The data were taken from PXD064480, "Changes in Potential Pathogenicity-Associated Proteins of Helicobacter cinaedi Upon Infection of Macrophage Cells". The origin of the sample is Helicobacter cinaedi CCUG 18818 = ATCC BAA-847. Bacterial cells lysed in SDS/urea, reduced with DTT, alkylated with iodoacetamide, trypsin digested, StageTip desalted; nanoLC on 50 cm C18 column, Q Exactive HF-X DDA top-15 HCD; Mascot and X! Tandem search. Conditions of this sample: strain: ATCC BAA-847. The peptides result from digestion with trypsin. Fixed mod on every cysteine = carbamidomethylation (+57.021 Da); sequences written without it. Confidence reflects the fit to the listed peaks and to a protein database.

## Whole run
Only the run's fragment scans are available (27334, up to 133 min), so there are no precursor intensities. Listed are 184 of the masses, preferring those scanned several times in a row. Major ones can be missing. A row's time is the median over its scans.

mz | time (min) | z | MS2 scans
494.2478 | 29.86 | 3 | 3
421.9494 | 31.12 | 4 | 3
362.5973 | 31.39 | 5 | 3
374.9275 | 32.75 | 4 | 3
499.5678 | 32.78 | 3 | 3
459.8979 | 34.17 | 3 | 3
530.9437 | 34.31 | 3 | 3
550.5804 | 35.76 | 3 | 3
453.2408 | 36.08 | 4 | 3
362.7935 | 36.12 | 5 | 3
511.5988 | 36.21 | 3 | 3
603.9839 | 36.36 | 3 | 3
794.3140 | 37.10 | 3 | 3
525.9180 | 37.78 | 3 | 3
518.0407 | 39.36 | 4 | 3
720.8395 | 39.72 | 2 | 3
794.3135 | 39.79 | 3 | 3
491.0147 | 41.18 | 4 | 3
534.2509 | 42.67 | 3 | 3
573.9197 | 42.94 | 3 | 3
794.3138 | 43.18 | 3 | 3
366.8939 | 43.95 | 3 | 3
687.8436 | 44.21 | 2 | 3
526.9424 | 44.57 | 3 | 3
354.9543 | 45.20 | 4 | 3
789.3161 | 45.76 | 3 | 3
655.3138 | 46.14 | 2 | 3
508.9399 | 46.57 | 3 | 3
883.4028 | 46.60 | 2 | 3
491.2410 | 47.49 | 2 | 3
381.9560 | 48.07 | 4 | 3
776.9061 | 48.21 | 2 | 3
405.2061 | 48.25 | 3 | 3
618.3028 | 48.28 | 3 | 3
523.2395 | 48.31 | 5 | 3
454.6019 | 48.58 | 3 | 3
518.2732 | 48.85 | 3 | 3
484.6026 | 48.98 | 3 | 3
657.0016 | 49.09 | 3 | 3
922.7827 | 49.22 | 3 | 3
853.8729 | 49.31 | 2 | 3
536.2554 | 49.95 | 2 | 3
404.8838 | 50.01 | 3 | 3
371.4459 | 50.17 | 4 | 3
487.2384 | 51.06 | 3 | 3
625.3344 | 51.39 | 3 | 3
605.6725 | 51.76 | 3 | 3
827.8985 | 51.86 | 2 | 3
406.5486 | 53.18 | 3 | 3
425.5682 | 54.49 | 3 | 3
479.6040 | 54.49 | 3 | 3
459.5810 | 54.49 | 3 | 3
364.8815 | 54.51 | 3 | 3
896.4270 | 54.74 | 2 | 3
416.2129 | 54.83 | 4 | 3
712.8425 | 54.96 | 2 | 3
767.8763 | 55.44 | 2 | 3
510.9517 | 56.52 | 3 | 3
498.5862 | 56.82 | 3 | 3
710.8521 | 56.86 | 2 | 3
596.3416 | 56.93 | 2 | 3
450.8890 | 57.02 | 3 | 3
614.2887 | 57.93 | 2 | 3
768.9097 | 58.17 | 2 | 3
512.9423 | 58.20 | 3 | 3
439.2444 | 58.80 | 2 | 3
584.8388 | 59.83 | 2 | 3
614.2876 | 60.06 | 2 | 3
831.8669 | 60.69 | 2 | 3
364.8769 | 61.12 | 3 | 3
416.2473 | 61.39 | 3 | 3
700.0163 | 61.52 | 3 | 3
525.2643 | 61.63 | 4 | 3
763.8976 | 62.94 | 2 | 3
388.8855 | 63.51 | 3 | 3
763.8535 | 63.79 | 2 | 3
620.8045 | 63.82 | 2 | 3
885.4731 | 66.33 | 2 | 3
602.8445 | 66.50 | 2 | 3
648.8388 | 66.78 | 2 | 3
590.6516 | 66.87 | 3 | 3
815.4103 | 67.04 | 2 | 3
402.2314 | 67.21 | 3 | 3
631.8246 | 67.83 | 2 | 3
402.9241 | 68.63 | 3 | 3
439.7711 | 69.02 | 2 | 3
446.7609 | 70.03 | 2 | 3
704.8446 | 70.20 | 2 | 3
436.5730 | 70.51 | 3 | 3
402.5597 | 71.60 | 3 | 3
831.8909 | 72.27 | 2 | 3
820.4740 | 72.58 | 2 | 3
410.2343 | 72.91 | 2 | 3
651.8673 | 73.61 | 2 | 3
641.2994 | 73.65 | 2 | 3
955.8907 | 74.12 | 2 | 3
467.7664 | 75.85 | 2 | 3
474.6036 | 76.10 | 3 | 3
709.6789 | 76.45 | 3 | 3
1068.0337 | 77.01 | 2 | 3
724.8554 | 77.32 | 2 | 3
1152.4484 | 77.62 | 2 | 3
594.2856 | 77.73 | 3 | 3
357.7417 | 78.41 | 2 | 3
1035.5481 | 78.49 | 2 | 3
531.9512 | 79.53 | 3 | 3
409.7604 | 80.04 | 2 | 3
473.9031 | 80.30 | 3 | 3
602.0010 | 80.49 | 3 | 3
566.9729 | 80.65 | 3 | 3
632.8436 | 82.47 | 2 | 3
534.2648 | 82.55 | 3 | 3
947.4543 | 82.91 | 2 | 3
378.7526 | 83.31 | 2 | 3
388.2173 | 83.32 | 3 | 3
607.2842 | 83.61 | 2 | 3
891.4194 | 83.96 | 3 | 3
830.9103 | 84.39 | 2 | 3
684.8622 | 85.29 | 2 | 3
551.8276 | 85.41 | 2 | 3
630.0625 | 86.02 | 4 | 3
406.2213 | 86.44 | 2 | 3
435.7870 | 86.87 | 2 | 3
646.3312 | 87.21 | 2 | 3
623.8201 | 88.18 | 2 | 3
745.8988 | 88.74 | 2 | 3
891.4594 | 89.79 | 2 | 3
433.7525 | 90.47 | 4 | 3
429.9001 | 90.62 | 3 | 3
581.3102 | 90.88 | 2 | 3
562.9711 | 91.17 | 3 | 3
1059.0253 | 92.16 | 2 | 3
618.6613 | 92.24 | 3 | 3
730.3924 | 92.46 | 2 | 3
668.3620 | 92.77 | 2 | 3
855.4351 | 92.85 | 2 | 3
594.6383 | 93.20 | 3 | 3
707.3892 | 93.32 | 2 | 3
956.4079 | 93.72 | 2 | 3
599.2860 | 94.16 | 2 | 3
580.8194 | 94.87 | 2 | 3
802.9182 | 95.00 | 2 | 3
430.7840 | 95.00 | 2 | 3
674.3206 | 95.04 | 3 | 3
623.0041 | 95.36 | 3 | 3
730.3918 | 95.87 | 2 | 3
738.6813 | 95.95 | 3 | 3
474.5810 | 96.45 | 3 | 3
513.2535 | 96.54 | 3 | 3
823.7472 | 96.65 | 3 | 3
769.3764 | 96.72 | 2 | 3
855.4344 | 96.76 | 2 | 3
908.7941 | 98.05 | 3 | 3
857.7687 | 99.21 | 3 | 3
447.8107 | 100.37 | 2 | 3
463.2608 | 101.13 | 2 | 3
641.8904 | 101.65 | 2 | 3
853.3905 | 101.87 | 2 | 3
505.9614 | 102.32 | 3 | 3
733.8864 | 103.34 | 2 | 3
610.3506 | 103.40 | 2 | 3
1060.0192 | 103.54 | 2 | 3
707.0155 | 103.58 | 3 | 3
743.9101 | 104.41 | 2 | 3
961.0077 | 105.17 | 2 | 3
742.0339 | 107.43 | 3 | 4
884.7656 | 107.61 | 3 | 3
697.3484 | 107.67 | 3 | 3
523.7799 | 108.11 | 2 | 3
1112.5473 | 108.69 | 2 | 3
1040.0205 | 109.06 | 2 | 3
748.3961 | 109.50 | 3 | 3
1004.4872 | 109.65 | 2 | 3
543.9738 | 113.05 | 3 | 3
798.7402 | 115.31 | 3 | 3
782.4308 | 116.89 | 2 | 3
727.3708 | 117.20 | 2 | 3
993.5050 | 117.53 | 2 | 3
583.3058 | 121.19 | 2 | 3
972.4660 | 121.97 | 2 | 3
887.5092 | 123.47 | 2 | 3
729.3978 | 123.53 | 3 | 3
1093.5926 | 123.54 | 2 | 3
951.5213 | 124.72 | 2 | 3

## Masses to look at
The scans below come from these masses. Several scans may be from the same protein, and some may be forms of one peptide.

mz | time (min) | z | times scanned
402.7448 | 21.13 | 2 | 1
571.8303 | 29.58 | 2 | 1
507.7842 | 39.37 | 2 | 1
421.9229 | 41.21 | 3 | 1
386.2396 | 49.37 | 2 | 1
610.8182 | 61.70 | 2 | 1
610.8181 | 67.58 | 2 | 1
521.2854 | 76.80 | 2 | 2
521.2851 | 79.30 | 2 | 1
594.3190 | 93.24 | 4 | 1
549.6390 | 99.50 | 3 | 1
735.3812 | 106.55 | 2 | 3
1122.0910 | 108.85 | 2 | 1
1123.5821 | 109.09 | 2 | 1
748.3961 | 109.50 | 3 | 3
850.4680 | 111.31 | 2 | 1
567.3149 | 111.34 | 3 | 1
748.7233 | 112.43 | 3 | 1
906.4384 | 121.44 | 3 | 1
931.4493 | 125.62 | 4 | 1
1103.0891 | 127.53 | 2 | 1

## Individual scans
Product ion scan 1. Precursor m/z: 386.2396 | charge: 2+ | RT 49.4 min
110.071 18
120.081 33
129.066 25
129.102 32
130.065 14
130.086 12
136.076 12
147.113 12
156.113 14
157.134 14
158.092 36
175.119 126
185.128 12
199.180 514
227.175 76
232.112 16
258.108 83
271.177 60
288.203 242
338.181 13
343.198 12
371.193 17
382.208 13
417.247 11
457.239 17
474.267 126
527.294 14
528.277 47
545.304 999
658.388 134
What each peak is: 175.119 is y1 +R, 288.203 is y2 +L, 417.247 is y3 +E, 474.267 is y4 +G, 545.304 is y5 +A, 658.388 is y6 +I, 227.175 is b2 +LI, 158.092 is y1-NH3, 271.177 is y2-NH3, 457.239 is y4-NH3, 527.294 is y5-H2O, 528.277 is y5-NH3, 199.180 is a2, 129.066 is internal AG, 157.134 is internal IA-CO, 185.128 is internal IA, 258.108 is internal AGE, 371.193 is internal IAGE
Peptide: LIAGELR
Match confidence: 99%

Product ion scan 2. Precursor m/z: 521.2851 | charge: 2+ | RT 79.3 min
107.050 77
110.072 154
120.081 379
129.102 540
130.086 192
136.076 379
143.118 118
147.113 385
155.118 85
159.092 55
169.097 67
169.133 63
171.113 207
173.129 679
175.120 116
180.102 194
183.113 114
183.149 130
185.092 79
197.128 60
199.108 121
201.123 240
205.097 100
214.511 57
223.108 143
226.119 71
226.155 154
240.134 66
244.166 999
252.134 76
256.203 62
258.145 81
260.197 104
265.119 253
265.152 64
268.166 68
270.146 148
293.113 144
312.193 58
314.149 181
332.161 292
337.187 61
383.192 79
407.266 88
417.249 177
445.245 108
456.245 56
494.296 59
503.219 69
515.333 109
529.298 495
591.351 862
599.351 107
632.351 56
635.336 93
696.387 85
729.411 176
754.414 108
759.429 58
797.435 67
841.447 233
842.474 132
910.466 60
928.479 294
What each peak is: 147.113 is y1 +K, 260.197 is y2 +I, 407.266 is y3 +F, 494.296 is y4 +S, 591.351 is y5 +P, 754.414 is y6 +Y, 841.447 is y7 +S, 928.479 is y8 +S, 201.123 is b2 +LS, 129.102 is y1-H2O, 130.086 is y1-NH3, 910.466 is y8-H2O, 183.113 is b2-H2O, 270.146 is b3-H2O, 173.129 is a2, 314.149 is internal PSF-H2O, 332.161 is internal PSF, 445.245 is internal PSFI, 120.081 is imm. F, 136.076 is imm. Y
Peptide: LSSYPSFIK
Match confidence: 99%

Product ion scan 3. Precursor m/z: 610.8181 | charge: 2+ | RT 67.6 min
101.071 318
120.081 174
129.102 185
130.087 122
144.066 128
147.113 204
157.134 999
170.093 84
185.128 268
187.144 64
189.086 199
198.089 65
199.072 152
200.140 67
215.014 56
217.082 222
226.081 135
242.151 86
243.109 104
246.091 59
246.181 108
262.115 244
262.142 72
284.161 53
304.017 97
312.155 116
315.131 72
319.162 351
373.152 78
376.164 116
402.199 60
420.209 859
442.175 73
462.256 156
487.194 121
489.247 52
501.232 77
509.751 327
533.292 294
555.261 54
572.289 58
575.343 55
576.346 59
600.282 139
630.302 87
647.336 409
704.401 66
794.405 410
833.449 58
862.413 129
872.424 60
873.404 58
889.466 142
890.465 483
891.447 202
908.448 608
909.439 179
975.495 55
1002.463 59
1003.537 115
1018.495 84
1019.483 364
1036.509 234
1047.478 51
What each peak is: 147.113 is y1 +K, 262.142 is y2 +D, 319.162 is y3 +G, 420.209 is y4 +T, 533.292 is y5 +I, 647.336 is y6 +N, 794.405 is y7 +F, 908.448 is y8 +N, 1036.509 is y9 +Q, 185.128 is b2 +AL, 129.102 is y1-H2O, 130.087 is y1-NH3, 402.199 is y4-H2O, 1018.495 is y9-H2O, 1019.483 is y9-NH3, 509.751 is y9-H2O++, 157.134 is a2, 242.151 is internal LQ, 243.109 is internal QN, 376.164 is internal NFN, 489.247 is internal NFNI, 101.071 is imm. Q, 120.081 is imm. F
Peptide: ALQNFNITGDK
Match confidence: 99%

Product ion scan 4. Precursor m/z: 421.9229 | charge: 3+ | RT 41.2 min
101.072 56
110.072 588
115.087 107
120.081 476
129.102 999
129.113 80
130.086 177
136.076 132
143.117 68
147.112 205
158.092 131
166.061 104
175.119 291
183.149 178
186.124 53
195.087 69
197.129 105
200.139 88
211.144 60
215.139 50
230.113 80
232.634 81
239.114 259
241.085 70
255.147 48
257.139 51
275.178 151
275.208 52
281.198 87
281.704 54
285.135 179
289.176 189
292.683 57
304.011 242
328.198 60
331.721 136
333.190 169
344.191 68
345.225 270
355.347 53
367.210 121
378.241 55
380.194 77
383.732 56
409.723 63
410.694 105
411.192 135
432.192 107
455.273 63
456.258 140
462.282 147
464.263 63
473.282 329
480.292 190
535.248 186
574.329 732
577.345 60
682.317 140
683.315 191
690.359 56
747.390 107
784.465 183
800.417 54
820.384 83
What each peak is: 175.119 is y1 +R, 345.225 is y3 +GL, 473.282 is y4 +Q, 574.329 is y5 +T, 784.465 is y7 +PI, 239.114 is b2 +TH, 367.210 is b3 +K, 480.292 is b4 +I, 577.345 is b5 +P, 289.176 is b5++, 158.092 is y1-NH3, 328.198 is y3-NH3, 455.273 is y4-H2O, 456.258 is y4-NH3, 383.732 is y7-H2O++, 462.282 is b4-H2O, 101.072 is imm. Q, 110.072 is imm. H, 129.113 is imm. R
Peptide: THKIPITQGLR
Match confidence: 99%

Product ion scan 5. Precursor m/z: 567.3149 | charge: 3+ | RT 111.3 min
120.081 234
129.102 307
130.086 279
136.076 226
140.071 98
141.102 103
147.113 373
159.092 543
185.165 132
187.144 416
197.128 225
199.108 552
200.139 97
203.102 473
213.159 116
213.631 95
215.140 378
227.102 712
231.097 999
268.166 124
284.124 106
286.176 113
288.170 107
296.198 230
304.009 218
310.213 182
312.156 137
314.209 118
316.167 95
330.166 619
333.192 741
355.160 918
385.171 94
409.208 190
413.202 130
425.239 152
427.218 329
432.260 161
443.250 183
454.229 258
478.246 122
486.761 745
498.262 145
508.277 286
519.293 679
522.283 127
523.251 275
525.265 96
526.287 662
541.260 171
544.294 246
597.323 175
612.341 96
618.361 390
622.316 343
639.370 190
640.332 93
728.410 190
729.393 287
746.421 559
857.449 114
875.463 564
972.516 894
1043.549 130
What each peak is: 147.113 is y1 +K, 333.192 is y2 +W, 432.260 is y3 +V, 519.293 is y4 +S, 618.361 is y5 +V, 746.421 is y6 +Q, 875.463 is y7 +E, 972.516 is y8 +P, 486.761 is y8++, 1043.549 is y9 +A, 522.283 is y9++, 231.097 is b2 +TE, 330.166 is b3 +V, 443.250 is b4 +I, 544.294 is b5 +T, 129.102 is y1-H2O, 130.086 is y1-NH3, 316.167 is y2-NH3, 729.393 is y6-NH3, 857.449 is y7-H2O, 478.246 is y8-NH3++, 312.156 is b3-H2O, 425.239 is b4-H2O, 526.287 is b5-H2O, 639.370 is b6-H2O, 203.102 is a2, 185.165 is internal VI-CO, 187.144 is internal IT-CO, 197.128 is internal IT-H2O, 199.108 is internal PE-CO, 213.159 is internal VI, 215.140 is internal IT, 227.102 is internal PE, 268.166 is internal TLA-H2O, 286.176 is internal TLA, 296.198 is internal VIT-H2O, 314.209 is internal VIT, 355.160 is internal PEQ, 454.229 is internal PEQV, 541.260 is internal PEQVS, 640.332 is internal PEQVSV, 159.092 is imm. W
Peptide: TEVITLAPEQVSVWK
Match confidence: 99%

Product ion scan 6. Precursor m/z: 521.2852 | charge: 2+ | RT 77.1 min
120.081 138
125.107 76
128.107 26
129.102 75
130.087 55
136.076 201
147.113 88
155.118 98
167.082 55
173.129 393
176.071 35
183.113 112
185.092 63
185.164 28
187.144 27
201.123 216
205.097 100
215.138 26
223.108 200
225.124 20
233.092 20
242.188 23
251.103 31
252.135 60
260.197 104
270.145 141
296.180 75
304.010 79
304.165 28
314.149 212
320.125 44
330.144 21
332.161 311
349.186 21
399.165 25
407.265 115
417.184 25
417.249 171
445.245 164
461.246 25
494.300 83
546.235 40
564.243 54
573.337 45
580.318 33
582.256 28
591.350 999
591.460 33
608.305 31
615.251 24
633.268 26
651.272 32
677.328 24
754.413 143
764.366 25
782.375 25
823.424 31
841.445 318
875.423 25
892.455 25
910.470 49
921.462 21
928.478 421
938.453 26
Same precursor as scan 2, but 2 min earlier. The peaks in common include scan 2's y1, y2, y3, y4, y5, y6, y7 and y8.
What each peak is: 147.113 is y1 +K, 260.197 is y2 +I, 407.265 is y3 +F, 494.300 is y4 +S, 591.350 is y5 +P, 296.180 is y5++, 754.413 is y6 +Y, 841.445 is y7 +S, 928.478 is y8 +S, 201.123 is b2 +LS, 782.375 is b7, 129.102 is y1-H2O, 130.087 is y1-NH3, 242.188 is y2-H2O, 573.337 is y5-H2O, 910.470 is y8-H2O, 183.113 is b2-H2O, 270.145 is b3-H2O, 764.366 is b7-H2O, 173.129 is a2, 167.082 is internal PS-H2O, 185.092 is internal PS, 223.108 is internal SY-CO, 233.092 is internal SY-H2O, 251.103 is internal SY, 314.149 is internal PSF-H2O, 332.161 is internal PSF, 445.245 is internal PSFI, 120.081 is imm. F, 136.076 is imm. Y
Peptide: LSSYPSFIK
Match confidence: 99%

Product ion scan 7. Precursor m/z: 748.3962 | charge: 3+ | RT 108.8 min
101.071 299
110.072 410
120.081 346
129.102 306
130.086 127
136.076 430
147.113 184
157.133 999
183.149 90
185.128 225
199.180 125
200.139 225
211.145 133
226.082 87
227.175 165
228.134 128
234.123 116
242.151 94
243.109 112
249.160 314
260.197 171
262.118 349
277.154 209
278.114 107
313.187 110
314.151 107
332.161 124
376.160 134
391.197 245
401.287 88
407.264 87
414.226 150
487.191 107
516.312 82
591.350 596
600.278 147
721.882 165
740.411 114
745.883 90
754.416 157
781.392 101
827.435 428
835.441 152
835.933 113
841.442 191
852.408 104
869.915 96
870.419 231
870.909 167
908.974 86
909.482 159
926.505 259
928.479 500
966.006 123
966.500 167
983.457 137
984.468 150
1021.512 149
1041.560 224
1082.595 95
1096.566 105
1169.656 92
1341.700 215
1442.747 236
Against scan 3, this peptide measures about 1022.55 Da heavier. The peaks in common include scan 3's b2 and y1. Moved by the same mass: scan 3's y3 to 1341.700 (y12 here), y4 to 1442.747 (y13 here).
What each peak is: 147.113 is y1 +K, 260.197 is y2 +I, 407.264 is y3 +F, 591.350 is y5 +PS, 754.416 is y6 +Y, 841.442 is y7 +S, 928.479 is y8 +S, 1041.560 is y9 +L, 1169.656 is y10 +K, 1341.700 is y12 +GD, 1442.747 is y13 +T, 721.882 is y13++, 835.441 is y15++ +NI, 908.974 is y16++ +F, 966.006 is y17++ +N, 185.128 is b2 +AL, 313.187 is b3 +Q, 129.102 is y1-H2O, 130.086 is y1-NH3, 1021.512 is y18-NH3++, 157.133 is a2, 200.139 is internal NI-CO, 228.134 is internal NI, 234.123 is internal NF-CO, 242.151 is internal LQ, 243.109 is internal QN, 262.118 is internal NF, 314.151 is internal PSF-H2O, 332.161 is internal PSF, 376.160 is internal NFN, 101.071 is imm. Q, 120.081 is imm. F, 136.076 is imm. Y, 909.482 is y16++ iso1, 966.500 is y17++ iso1
Peptide: ALQNFNITGDKLSSYPSFIK
Match confidence: 99%
Likely co-fragmented peptide: ILVHENEFIHAGEAMTDGVVSSHDILR (4+, m/z 748.13): 227.175 is b2, 401.287 is y3, 516.312 is y4, 827.435 is y7, 926.505 is y8, 1082.595 is y10

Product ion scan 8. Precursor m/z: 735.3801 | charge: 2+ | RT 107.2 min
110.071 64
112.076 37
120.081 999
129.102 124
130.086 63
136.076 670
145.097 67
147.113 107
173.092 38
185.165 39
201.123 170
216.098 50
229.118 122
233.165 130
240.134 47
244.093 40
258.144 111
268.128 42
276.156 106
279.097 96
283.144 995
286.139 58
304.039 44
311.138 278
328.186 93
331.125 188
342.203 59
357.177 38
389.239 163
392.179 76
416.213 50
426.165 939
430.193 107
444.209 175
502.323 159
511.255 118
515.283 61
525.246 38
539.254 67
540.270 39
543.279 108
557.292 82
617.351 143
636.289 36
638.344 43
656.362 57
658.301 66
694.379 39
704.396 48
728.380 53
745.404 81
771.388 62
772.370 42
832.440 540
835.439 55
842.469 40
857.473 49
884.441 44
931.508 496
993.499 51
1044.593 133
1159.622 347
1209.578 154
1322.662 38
What each peak is: 147.113 is y1 +K, 276.156 is y2 +E, 389.239 is y3 +I, 502.323 is y4 +L, 617.351 is y5 +D, 745.404 is y6 +Q, 832.440 is y7 +S, 931.508 is y8 +V, 1044.593 is y9 +I, 1159.622 is y10 +D, 311.138 is b2 +FY, 426.165 is b3 +D, 539.254 is b4 +I, 129.102 is y1-H2O, 130.086 is y1-NH3, 258.144 is y2-H2O, 728.380 is y6-NH3, 283.144 is a2, 511.255 is a4, 201.123 is internal DI-CO, 216.098 is internal SQ, 229.118 is internal DI, 244.093 is internal QD, 279.097 is internal YD, 328.186 is internal DIV, 331.125 is internal SQD, 342.203 is internal DLI, 357.177 is internal QDL, 392.179 is internal YDI, 430.193 is internal VSQD, 444.209 is internal SQDL, 120.081 is imm. F, 136.076 is imm. Y
Peptide: FYDIVSQDLIEK
Match confidence: 99%

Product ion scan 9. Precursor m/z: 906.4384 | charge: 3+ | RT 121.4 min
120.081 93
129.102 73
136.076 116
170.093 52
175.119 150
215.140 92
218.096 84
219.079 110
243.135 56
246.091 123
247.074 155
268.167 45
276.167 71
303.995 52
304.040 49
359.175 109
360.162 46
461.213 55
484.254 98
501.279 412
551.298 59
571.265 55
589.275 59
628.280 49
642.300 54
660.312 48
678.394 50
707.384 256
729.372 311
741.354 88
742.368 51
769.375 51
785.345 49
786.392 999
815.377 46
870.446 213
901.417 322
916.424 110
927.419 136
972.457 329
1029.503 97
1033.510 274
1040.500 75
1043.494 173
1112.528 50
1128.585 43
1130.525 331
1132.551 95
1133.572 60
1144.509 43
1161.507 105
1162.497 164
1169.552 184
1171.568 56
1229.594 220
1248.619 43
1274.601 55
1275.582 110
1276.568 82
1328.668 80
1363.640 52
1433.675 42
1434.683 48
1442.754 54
What each peak is: 175.119 is y1 +R, 551.298 is y4 +QTF, 707.384 is y6 +GV, 870.446 is y7 +Y, 1033.510 is y8 +Y, 1433.675 is y12, 628.280 is b5, 741.354 is b6 +I, 927.419 is b8 +GE, 1040.500 is b9 +L, 1169.552 is b10 +E, 1229.594 is y10-H2O, 120.081 is imm. F, 136.076 is imm. Y, 1434.683 is y12 iso1
Peptide: VEHDFIGELEIADDVYYGVQTFR as its M+2 isotope
Match confidence: 99%

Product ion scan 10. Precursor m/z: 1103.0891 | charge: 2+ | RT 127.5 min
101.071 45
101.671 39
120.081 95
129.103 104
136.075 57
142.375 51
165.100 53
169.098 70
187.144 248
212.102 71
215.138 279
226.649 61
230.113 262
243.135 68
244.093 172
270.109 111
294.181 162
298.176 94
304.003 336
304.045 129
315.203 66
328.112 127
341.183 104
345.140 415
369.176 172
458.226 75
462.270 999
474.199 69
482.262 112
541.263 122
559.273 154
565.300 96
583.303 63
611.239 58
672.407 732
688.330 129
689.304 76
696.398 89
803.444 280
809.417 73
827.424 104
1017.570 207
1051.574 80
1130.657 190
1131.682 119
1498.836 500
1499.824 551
What each peak is: no assignments
Peptide: none found

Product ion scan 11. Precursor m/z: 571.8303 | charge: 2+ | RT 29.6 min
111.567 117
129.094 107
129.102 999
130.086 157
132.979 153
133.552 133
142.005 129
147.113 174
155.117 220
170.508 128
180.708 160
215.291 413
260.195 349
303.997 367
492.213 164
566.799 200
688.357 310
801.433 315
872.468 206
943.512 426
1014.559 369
What each peak is: 147.113 is y1 +K, 260.195 is y2 +L, 688.357 is y6, 801.433 is y7 +L, 872.468 is y8 +A, 943.512 is y9 +A, 1014.559 is y10 +A, 129.102 is y1-H2O, 130.086 is y1-NH3
Peptide: KAAALANNELK
Match confidence: 99%

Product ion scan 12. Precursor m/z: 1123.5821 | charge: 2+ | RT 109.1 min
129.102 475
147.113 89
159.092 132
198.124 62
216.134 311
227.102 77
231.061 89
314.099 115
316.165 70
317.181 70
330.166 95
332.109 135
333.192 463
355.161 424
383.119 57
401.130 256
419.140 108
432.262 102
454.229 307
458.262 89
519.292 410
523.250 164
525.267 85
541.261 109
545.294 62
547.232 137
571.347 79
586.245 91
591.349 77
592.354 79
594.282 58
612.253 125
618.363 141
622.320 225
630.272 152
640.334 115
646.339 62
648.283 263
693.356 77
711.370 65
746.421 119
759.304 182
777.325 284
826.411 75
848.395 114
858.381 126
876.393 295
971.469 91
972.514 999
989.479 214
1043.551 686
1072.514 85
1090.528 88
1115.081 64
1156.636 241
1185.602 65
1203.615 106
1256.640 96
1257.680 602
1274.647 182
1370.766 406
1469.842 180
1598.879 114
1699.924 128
Relative to scan 5, the neutral mass is about 546.23 Da heavier. Recurring here: that scan's y1, y2, y3, y4, y5, y6, y8 and y9. Moved by the same mass: that scan's b2 to 777.325 (b7 here), b3 to 876.393 (b8 here), b4 to 989.479 (b9 here), b5 to 1090.528 (b10 here).
What each peak is: 147.113 is y1 +K, 333.192 is y2 +W, 432.262 is y3 +V, 519.292 is y4 +S, 618.363 is y5 +V, 746.421 is y6 +Q, 972.514 is y8 +PE, 1043.551 is y9 +A, 1156.636 is y10 +L, 1257.680 is y11 +T, 1370.766 is y12 +I, 1469.842 is y13 +V, 1598.879 is y14 +E, 1699.924 is y15 +T, 231.061 is b2 +DD, 332.109 is b3 +T, 419.140 is b4 +S, 547.232 is b5 +K, 648.283 is b6 +T, 777.325 is b7 +E, 876.393 is b8 +V, 989.479 is b9 +I, 1090.528 is b10 +T, 1203.615 is b11 +L, 1274.647 is b12 +A, 129.102 is y1-H2O, 316.165 is y2-NH3, 314.099 is b3-H2O, 401.130 is b4-H2O, 630.272 is b6-H2O, 858.381 is b8-H2O, 971.469 is b9-H2O, 1072.514 is b10-H2O, 1185.602 is b11-H2O, 1256.640 is b12-H2O, 848.395 is a8, 198.124 is internal SK-H2O, 216.134 is internal SK, 227.102 is internal PE, 317.181 is internal TSK, 330.166 is internal TEV, 355.161 is internal PEQ, 454.229 is internal PEQV, 458.262 is internal KTEV, 541.261 is internal PEQVS, 640.334 is internal PEQVSV, 159.092 is imm. W
Peptide: DDTSKTEVITLAPEQVSVWK
Match confidence: 99%

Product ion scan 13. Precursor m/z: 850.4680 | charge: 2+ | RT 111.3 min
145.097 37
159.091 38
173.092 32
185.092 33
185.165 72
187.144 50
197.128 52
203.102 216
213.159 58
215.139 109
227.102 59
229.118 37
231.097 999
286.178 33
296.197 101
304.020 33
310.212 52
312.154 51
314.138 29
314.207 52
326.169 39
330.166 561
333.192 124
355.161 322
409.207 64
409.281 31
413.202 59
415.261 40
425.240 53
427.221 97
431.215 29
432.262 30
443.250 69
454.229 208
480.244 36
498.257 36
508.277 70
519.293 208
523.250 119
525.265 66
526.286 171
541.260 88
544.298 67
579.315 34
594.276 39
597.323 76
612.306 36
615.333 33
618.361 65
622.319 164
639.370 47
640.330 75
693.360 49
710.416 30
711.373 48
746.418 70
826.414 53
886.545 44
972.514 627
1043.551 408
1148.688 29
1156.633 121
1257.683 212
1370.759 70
The same neutral mass as scan 5, at another charge and at about the same time. Shared peaks include scan 5's b5, y2, y3, y4, y5, y6, y8 and y9.
What each peak is: 333.192 is y2 +WK, 432.262 is y3 +V, 519.293 is y4 +S, 618.361 is y5 +V, 746.418 is y6 +Q, 972.514 is y8 +PE, 1043.551 is y9 +A, 1156.633 is y10 +L, 1257.683 is y11 +T, 1370.759 is y12 +I, 231.097 is b2 +TE, 330.166 is b3 +V, 443.250 is b4 +I, 544.298 is b5 +T, 312.154 is b3-H2O, 425.240 is b4-H2O, 526.286 is b5-H2O, 639.370 is b6-H2O, 203.102 is a2, 185.165 is internal VI-CO, 187.144 is internal IT-CO, 197.128 is internal IT-H2O, 213.159 is internal VI, 215.139 is internal IT, 227.102 is internal PE, 229.118 is internal EV, 286.178 is internal TLA, 296.197 is internal VIT-H2O, 314.207 is internal VIT, 355.161 is internal PEQ, 454.229 is internal PEQV, 541.260 is internal PEQVS, 640.330 is internal PEQVSV, 159.091 is imm. W
Peptide: TEVITLAPEQVSVWK
Match confidence: 99%

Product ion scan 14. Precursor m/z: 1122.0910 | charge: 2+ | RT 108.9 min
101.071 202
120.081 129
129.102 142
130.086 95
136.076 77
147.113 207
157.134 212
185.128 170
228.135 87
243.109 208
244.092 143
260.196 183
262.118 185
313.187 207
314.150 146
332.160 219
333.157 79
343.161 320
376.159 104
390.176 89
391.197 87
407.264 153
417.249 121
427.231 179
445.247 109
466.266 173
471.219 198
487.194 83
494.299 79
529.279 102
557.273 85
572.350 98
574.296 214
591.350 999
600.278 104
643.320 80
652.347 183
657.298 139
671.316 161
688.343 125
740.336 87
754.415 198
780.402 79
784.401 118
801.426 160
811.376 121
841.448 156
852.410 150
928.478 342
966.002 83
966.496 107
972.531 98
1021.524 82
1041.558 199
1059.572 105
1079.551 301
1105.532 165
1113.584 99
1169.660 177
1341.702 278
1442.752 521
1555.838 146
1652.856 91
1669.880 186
The same neutral mass as scan 7, at another charge and at about the same time. Shared peaks include that scan's y6, y7, y8, y9, y10, y12, y13 and y17++.
What each peak is: 147.113 is y1 +K, 260.196 is y2 +I, 407.264 is y3 +F, 494.299 is y4 +S, 591.350 is y5 +P, 754.415 is y6 +Y, 841.448 is y7 +S, 928.478 is y8 +S, 1041.558 is y9 +L, 1169.660 is y10 +K, 1341.702 is y12 +GD, 1442.752 is y13 +T, 1555.838 is y14 +I, 1669.880 is y15 +N, 966.002 is y17++ +NF, 185.128 is b2 +AL, 313.187 is b3 +Q, 427.231 is b4 +N, 574.296 is b5 +F, 688.343 is b6 +N, 801.426 is b7 +I, 129.102 is y1-H2O, 130.086 is y1-NH3, 1021.524 is y18-NH3++, 557.273 is b5-NH3, 671.316 is b6-NH3, 784.401 is b7-NH3, 157.134 is a2, 1113.584 is precursor-NH3++, 228.135 is internal NI, 243.109 is internal QN, 262.118 is internal NF, 314.150 is internal PSF-H2O, 332.160 is internal PSF, 376.159 is internal NFN, 390.176 is internal QNF, 445.247 is internal PSFI, 101.071 is imm. Q, 120.081 is imm. F, 136.076 is imm. Y, 966.496 is y17++ iso1
Peptide: ALQNFNITGDKLSSYPSFIK
Match confidence: 99%

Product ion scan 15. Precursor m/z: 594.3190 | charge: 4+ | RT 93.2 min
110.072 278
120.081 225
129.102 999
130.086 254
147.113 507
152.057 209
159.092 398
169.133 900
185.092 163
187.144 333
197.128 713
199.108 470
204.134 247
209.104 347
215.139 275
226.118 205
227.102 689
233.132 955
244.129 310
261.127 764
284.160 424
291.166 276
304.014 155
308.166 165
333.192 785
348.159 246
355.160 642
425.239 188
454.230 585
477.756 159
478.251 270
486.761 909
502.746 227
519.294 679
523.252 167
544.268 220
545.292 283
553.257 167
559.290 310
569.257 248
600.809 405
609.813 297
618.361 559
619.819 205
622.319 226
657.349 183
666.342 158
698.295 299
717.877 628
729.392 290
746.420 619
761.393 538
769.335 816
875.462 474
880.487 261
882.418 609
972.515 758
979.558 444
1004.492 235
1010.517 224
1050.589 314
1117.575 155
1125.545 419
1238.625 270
Relative to scan 12, this peptide measures about 128.10 Da heavier. Shared peaks include that scan's y1, y2, y4, y5, y6 and y8. Moved by the same mass: that scan's b8 to 1004.492 (b9 here), b9 to 1117.575 (b10 here).
What each peak is: 147.113 is y1 +K, 333.192 is y2 +W, 519.294 is y4 +SV, 618.361 is y5 +V, 746.420 is y6 +Q, 875.462 is y7 +E, 972.515 is y8 +P, 486.761 is y8++, 244.129 is b2 +KD, 1004.492 is b9, 502.746 is b9++, 1117.575 is b10 +I, 559.290 is b10++, 609.813 is b11++ +T, 129.102 is y1-H2O, 130.086 is y1-NH3, 729.392 is y6-NH3, 477.756 is y8-H2O++, 478.251 is y8-NH3++, 226.118 is b2-H2O, 227.102 is b2-NH3, 600.809 is b11-H2O++, 657.349 is b12-H2O++, 355.160 is internal PEQ, 159.092 is imm. W
Peptide: KDDTSKTEVITLAPEQVSVWK
Match confidence: 99%
Likely co-fragmented peptide: M[Oxidation]LSPVIDKLAEDYSGK (3+, m/z 594.64): 204.134 is y2, 261.127 is b2, 291.166 is y3, 348.159 is b3, 454.230 is y4, 569.257 is y5, 698.295 is y6, 769.335 is y7, 882.418 is y8, 1010.517 is y9, 1125.545 is y10, 1238.625 is y11

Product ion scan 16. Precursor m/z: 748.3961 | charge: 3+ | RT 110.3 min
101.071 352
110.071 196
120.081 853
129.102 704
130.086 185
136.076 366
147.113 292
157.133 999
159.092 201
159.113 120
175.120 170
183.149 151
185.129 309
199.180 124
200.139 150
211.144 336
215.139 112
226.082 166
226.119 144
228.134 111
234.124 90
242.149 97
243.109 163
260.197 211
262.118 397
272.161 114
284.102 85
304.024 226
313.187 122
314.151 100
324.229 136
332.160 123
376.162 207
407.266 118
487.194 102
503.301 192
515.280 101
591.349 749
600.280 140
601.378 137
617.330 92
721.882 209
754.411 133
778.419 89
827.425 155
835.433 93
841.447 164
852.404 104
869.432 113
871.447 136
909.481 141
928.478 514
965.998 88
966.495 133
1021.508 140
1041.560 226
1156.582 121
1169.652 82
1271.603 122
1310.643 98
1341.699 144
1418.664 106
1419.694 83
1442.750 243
The same precursor as scan 7. Recurring here: scan 7's y8, y9, y10, y12, y13, y13++, y15++ and y17++.
What each peak is: 147.113 is y1 +K, 260.197 is y2 +I, 407.266 is y3 +F, 591.349 is y5 +PS, 754.411 is y6 +Y, 841.447 is y7 +S, 928.478 is y8 +S, 1041.560 is y9 +L, 1169.652 is y10 +K, 1341.699 is y12 +GD, 1442.750 is y13 +T, 721.882 is y13++, 778.419 is y14++ +I, 835.433 is y15++ +N, 965.998 is y17++ +NF, 185.129 is b2 +AL, 313.187 is b3 +Q, 129.102 is y1-H2O, 130.086 is y1-NH3, 1021.508 is y18-NH3++, 157.133 is a2, 200.139 is internal NI-CO, 215.139 is internal IT, 228.134 is internal NI, 234.124 is internal NF-CO, 242.149 is internal LQ, 243.109 is internal QN, 262.118 is internal NF, 272.161 is internal ITG, 314.151 is internal PSF-H2O, 332.160 is internal PSF, 376.162 is internal NFN, 101.071 is imm. Q, 120.081 is imm. F, 136.076 is imm. Y, 966.495 is y17++ iso1
Peptide: ALQNFNITGDKLSSYPSFIK
Match confidence: 99%

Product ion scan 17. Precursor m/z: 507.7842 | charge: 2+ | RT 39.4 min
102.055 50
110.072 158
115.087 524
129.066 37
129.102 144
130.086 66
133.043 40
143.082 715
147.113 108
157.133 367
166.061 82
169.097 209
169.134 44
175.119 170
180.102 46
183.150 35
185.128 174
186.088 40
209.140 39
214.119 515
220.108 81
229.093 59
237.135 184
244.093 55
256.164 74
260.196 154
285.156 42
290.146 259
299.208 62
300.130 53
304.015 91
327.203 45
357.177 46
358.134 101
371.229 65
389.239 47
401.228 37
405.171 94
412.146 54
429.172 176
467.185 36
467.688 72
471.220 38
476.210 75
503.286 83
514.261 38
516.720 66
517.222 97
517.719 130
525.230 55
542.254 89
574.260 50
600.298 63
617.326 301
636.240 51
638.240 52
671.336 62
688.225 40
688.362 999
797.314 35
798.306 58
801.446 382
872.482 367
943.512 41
Compared with scan 11, the neutral mass is about 128.09 Da lighter. Recurring here: scan 11's y1, y2, y6, y7, y8 and y9.
What each peak is: 147.113 is y1 +K, 260.196 is y2 +L, 389.239 is y3 +E, 503.286 is y4 +N, 617.326 is y5 +N, 688.362 is y6 +A, 801.446 is y7 +L, 401.228 is y7++, 872.482 is y8 +A, 943.512 is y9 +A, 143.082 is b2 +AA, 214.119 is b3 +A, 327.203 is b4 +L, 129.102 is y1-H2O, 130.086 is y1-NH3, 371.229 is y3-H2O, 600.298 is y5-NH3, 671.336 is y6-NH3, 115.087 is a2, 299.208 is a4, 157.133 is internal AL-CO, 185.128 is internal AL, 186.088 is internal AN, 229.093 is internal NN, 244.093 is internal NE, 256.164 is internal AAL, 300.130 is internal ANN, 357.177 is internal NEL, 358.134 is internal NNE, 429.172 is internal ANNE, 471.220 is internal NNEL, 102.055 is imm. E
Peptide: AAALANNELK
Match confidence: 99%

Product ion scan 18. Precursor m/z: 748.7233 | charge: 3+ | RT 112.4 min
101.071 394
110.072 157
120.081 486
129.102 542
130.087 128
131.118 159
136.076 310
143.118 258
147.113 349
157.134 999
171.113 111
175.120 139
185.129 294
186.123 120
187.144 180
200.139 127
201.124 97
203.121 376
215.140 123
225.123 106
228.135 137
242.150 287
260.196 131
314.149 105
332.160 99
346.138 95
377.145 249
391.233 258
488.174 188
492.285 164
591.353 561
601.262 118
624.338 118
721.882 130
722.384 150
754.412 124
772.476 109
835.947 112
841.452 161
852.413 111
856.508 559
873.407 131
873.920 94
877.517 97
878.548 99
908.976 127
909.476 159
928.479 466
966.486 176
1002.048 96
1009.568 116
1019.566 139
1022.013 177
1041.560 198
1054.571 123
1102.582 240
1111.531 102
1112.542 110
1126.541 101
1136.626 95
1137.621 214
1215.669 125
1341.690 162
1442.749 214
Relative to scan 14, the neutral mass is about 0.98 Da heavier. Recurring here: scan 14's y2, y5, y6, y7, y8, y9, y12 and y13. Moved by the same mass, divided by the ion's charge: scan 14's y17++ to 966.486.
What each peak is: 147.113 is y1 +K, 260.196 is y2 +I, 591.353 is y5 +PSF, 754.412 is y6 +Y, 841.452 is y7 +S, 928.479 is y8 +S, 1041.560 is y9 +L, 1341.690 is y12 +GDK, 1442.749 is y13 +T, 721.882 is y13++, 835.947 is y15++ +N[Deamidated]I, 909.476 is y16++ +F, 966.486 is y17++ +N, 185.129 is b2 +AL, 129.102 is y1-H2O, 130.087 is y1-NH3, 1022.013 is y18-NH3++, 157.134 is a2, 187.144 is internal IT-CO, 201.124 is internal LS, 215.140 is internal IT, 242.150 is internal LQ, 314.149 is internal PSF-H2O, 332.160 is internal PSF, 377.145 is internal NFN[Deamidated], 101.071 is imm. Q, 120.081 is imm. F, 136.076 is imm. Y, 722.384 is y13++ iso1
Peptide: ALQNFN[Deamidated]ITGDKLSSYPSFIK
Match confidence: 65%
Other contenders: ALQN[Deamidated]FNITGDKLSSYPSFIK, probability 35%
The fragments leave the site open.

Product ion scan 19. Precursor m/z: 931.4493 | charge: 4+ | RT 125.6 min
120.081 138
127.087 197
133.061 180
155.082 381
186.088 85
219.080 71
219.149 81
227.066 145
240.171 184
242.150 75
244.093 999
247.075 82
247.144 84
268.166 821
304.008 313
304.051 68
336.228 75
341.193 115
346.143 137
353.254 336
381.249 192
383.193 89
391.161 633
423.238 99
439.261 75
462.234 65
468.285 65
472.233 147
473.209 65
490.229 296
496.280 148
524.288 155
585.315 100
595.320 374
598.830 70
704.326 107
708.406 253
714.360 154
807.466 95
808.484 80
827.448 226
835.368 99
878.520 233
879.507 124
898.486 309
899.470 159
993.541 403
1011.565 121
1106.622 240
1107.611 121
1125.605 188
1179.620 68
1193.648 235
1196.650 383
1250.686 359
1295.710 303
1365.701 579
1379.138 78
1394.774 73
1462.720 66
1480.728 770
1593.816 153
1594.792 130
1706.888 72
What each peak is: 341.193 is y3 +GHK, 472.233 is y4 +M, 585.315 is y5 +I, 714.360 is y6 +E, 827.448 is y7 +L, 898.486 is y8 +A, 1011.565 is y9 +L, 1125.605 is y10 +N, 1196.650 is y11 +A, 598.830 is y11++, 1295.710 is y12 +V, 1394.774 is y13 +V, 244.093 is b2 +DQ, 391.161 is b3 +F, 490.229 is b4 +V, 704.326 is b6 +VD, 835.368 is b7 +M, 993.541 is y9-H2O, 1107.611 is y10-H2O, 1179.620 is y11-NH3, 227.066 is b2-NH3, 473.209 is b4-NH3, 462.234 is a4, 186.088 is internal GGA, 346.143 is internal VDM, 120.081 is imm. F
Peptide: DQFVVDMIQGGAGTSTNM[Oxidation]NTNEVVANLALEIMGHK as its M+2 isotope
Match confidence: 80%
Other contenders: DQFVVDM[Oxidation]IQGGAGTSTNMNTNEVVANLALEIMGHK as its M+2 isotope, probability 5%
The fragments leave the site open.

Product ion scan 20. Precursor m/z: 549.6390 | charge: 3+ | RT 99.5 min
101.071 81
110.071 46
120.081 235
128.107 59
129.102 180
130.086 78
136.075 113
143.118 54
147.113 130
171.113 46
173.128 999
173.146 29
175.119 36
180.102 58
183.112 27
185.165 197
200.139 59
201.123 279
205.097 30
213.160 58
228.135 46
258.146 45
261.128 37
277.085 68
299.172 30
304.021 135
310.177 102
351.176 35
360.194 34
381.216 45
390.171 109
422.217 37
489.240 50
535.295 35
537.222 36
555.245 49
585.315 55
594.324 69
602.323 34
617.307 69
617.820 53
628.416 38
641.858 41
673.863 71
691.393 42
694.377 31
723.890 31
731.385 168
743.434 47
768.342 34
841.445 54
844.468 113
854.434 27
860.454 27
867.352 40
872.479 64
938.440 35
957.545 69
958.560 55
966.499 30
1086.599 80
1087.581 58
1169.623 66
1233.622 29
What each peak is: no assignments
Peptide: no peptide assigned

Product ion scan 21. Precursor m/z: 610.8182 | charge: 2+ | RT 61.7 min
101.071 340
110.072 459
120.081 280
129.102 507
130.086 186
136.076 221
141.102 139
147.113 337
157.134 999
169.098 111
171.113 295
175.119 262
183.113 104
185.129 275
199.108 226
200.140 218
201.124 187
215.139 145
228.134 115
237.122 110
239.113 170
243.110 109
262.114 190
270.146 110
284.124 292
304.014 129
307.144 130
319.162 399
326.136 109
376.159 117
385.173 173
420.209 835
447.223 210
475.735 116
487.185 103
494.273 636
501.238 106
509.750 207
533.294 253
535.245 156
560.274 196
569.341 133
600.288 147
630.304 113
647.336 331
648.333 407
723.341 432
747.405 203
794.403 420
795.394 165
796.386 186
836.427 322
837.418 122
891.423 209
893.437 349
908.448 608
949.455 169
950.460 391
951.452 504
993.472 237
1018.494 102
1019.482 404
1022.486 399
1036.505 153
The same precursor as scan 3, but 6 min earlier. The peaks in common include scan 3's y1, y3, y4, y5, y6, y7, y8 and y9.
What each peak is: 147.113 is y1 +K, 319.162 is y3 +GD, 420.209 is y4 +T, 533.294 is y5 +I, 647.336 is y6 +N, 794.403 is y7 +F, 908.448 is y8 +N, 1036.505 is y9 +Q, 185.129 is b2 +AL, 129.102 is y1-H2O, 130.086 is y1-NH3, 630.304 is y6-NH3, 891.423 is y8-NH3, 1018.494 is y9-H2O, 1019.482 is y9-NH3, 509.750 is y9-H2O++, 157.134 is a2, 376.159 is internal NFN, 101.071 is imm. Q, 120.081 is imm. F
Peptide: ALQNFNITGDK
Match confidence: 99%

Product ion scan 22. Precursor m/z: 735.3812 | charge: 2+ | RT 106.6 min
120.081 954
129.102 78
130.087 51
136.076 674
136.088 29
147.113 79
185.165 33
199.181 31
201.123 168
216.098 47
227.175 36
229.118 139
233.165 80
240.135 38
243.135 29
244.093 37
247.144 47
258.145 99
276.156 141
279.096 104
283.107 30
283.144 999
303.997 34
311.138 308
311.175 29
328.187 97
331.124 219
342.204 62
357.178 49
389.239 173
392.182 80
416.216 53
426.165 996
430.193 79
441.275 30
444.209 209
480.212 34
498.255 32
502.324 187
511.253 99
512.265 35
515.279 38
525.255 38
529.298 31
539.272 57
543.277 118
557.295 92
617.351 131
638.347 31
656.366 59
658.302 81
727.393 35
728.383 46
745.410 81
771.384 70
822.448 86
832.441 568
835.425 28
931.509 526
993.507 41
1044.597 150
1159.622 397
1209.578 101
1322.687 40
Same precursor as scan 8. Recurring here: scan 8's y3, y4, y5, y6, y7, y8, y9 and y10.
What each peak is: 147.113 is y1 +K, 276.156 is y2 +E, 389.239 is y3 +I, 502.324 is y4 +L, 617.351 is y5 +D, 745.410 is y6 +Q, 832.441 is y7 +S, 931.509 is y8 +V, 1044.597 is y9 +I, 1159.622 is y10 +D, 1322.687 is y11 +Y, 311.138 is b2 +FY, 426.165 is b3 +D, 129.102 is y1-H2O, 130.087 is y1-NH3, 258.145 is y2-H2O, 727.393 is y6-H2O, 728.383 is y6-NH3, 283.144 is a2, 199.181 is internal LI-CO, 201.123 is internal DI-CO, 216.098 is internal SQ, 227.175 is internal LI, 229.118 is internal DI, 243.135 is internal IE, 244.093 is internal QD, 279.096 is internal YD, 328.187 is internal DIV, 331.124 is internal SQD, 342.204 is internal DLI, 357.178 is internal QDL, 392.182 is internal YDI, 430.193 is internal VSQD, 444.209 is internal SQDL, 120.081 is imm. F, 136.076 is imm. Y
Peptide: FYDIVSQDLIEK
Match confidence: 99%

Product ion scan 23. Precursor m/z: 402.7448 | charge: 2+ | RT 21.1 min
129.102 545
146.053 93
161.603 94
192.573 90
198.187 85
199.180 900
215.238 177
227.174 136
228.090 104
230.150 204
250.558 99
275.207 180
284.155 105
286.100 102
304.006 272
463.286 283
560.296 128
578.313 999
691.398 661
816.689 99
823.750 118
What each peak is: 275.207 is y2 +KK, 463.286 is y4 +ST, 578.313 is y5 +D, 691.398 is y6 +L, 227.174 is b2 +LL, 129.102 is y1-H2O, 560.296 is y5-H2O, 199.180 is a2, 230.150 is internal TK
Peptide: LLDSTKK
Match confidence: 99%

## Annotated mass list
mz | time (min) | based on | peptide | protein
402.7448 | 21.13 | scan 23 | LLDSTKK | aspA
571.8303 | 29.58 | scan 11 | KAAALANNELK | aspA
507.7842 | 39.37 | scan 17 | AAALANNELK | aspA
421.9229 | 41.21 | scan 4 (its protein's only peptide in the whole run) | THKIPITQGLR | TIGR02757 family protein (A0AAI8MPG4) (rests on one peptide)
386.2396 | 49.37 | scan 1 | LIAGELR | aspA
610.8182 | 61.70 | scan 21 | ALQNFNITGDK | aspA
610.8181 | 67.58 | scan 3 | ALQNFNITGDK | aspA
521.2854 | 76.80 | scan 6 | LSSYPSFIK | aspA
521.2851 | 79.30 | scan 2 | LSSYPSFIK | aspA
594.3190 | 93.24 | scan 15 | KDDTSKTEVITLAPEQVSVWK | C4-dicarboxylate-binding periplasmic protein (A0AAI8MML4)
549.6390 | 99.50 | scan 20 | unassigned | -
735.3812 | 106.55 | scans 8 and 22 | FYDIVSQDLIEK | C4-dicarboxylate-binding periplasmic protein (A0AAI8MML4)
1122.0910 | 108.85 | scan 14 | ALQNFNITGDKLSSYPSFIK | aspA
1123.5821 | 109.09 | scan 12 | DDTSKTEVITLAPEQVSVWK | C4-dicarboxylate-binding periplasmic protein (A0AAI8MML4)
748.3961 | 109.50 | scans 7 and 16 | ALQNFNITGDKLSSYPSFIK | aspA
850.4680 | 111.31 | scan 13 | TEVITLAPEQVSVWK | C4-dicarboxylate-binding periplasmic protein (A0AAI8MML4)
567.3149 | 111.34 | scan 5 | TEVITLAPEQVSVWK | C4-dicarboxylate-binding periplasmic protein (A0AAI8MML4)
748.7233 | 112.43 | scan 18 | ALQNFN[Deamidated]ITGDKLSSYPSFIK (site uncertain) | aspA
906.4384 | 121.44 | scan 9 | VEHDFIGELEIADDVYYGVQTFR as its M+2 isotope | aspA
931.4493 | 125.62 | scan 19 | DQFVVDMIQGGAGTSTNM[Oxidation]NTNEVVANLALEIMGHK as its M+2 isotope (site uncertain) | aspA
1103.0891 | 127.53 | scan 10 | unassigned | -

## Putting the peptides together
- Scans 1, 2, 3, 6, 7, 9, 11, 14, 16, 17, 18, 19, 21 and 23: 9 peptides of Aspartate ammonia-lyase (aspA, A0AAI8QH55). These scans cover residues 5-47, 54-71 and 81-122 of its 479 residues.
- Scans 5, 8, 12, 13, 15 and 22: 4 peptides of C4-dicarboxylate-binding periplasmic protein (HCBAA847_1063, A0AAI8MML4). These scans cover residues 289-309 and 319-330 of its 335 residues.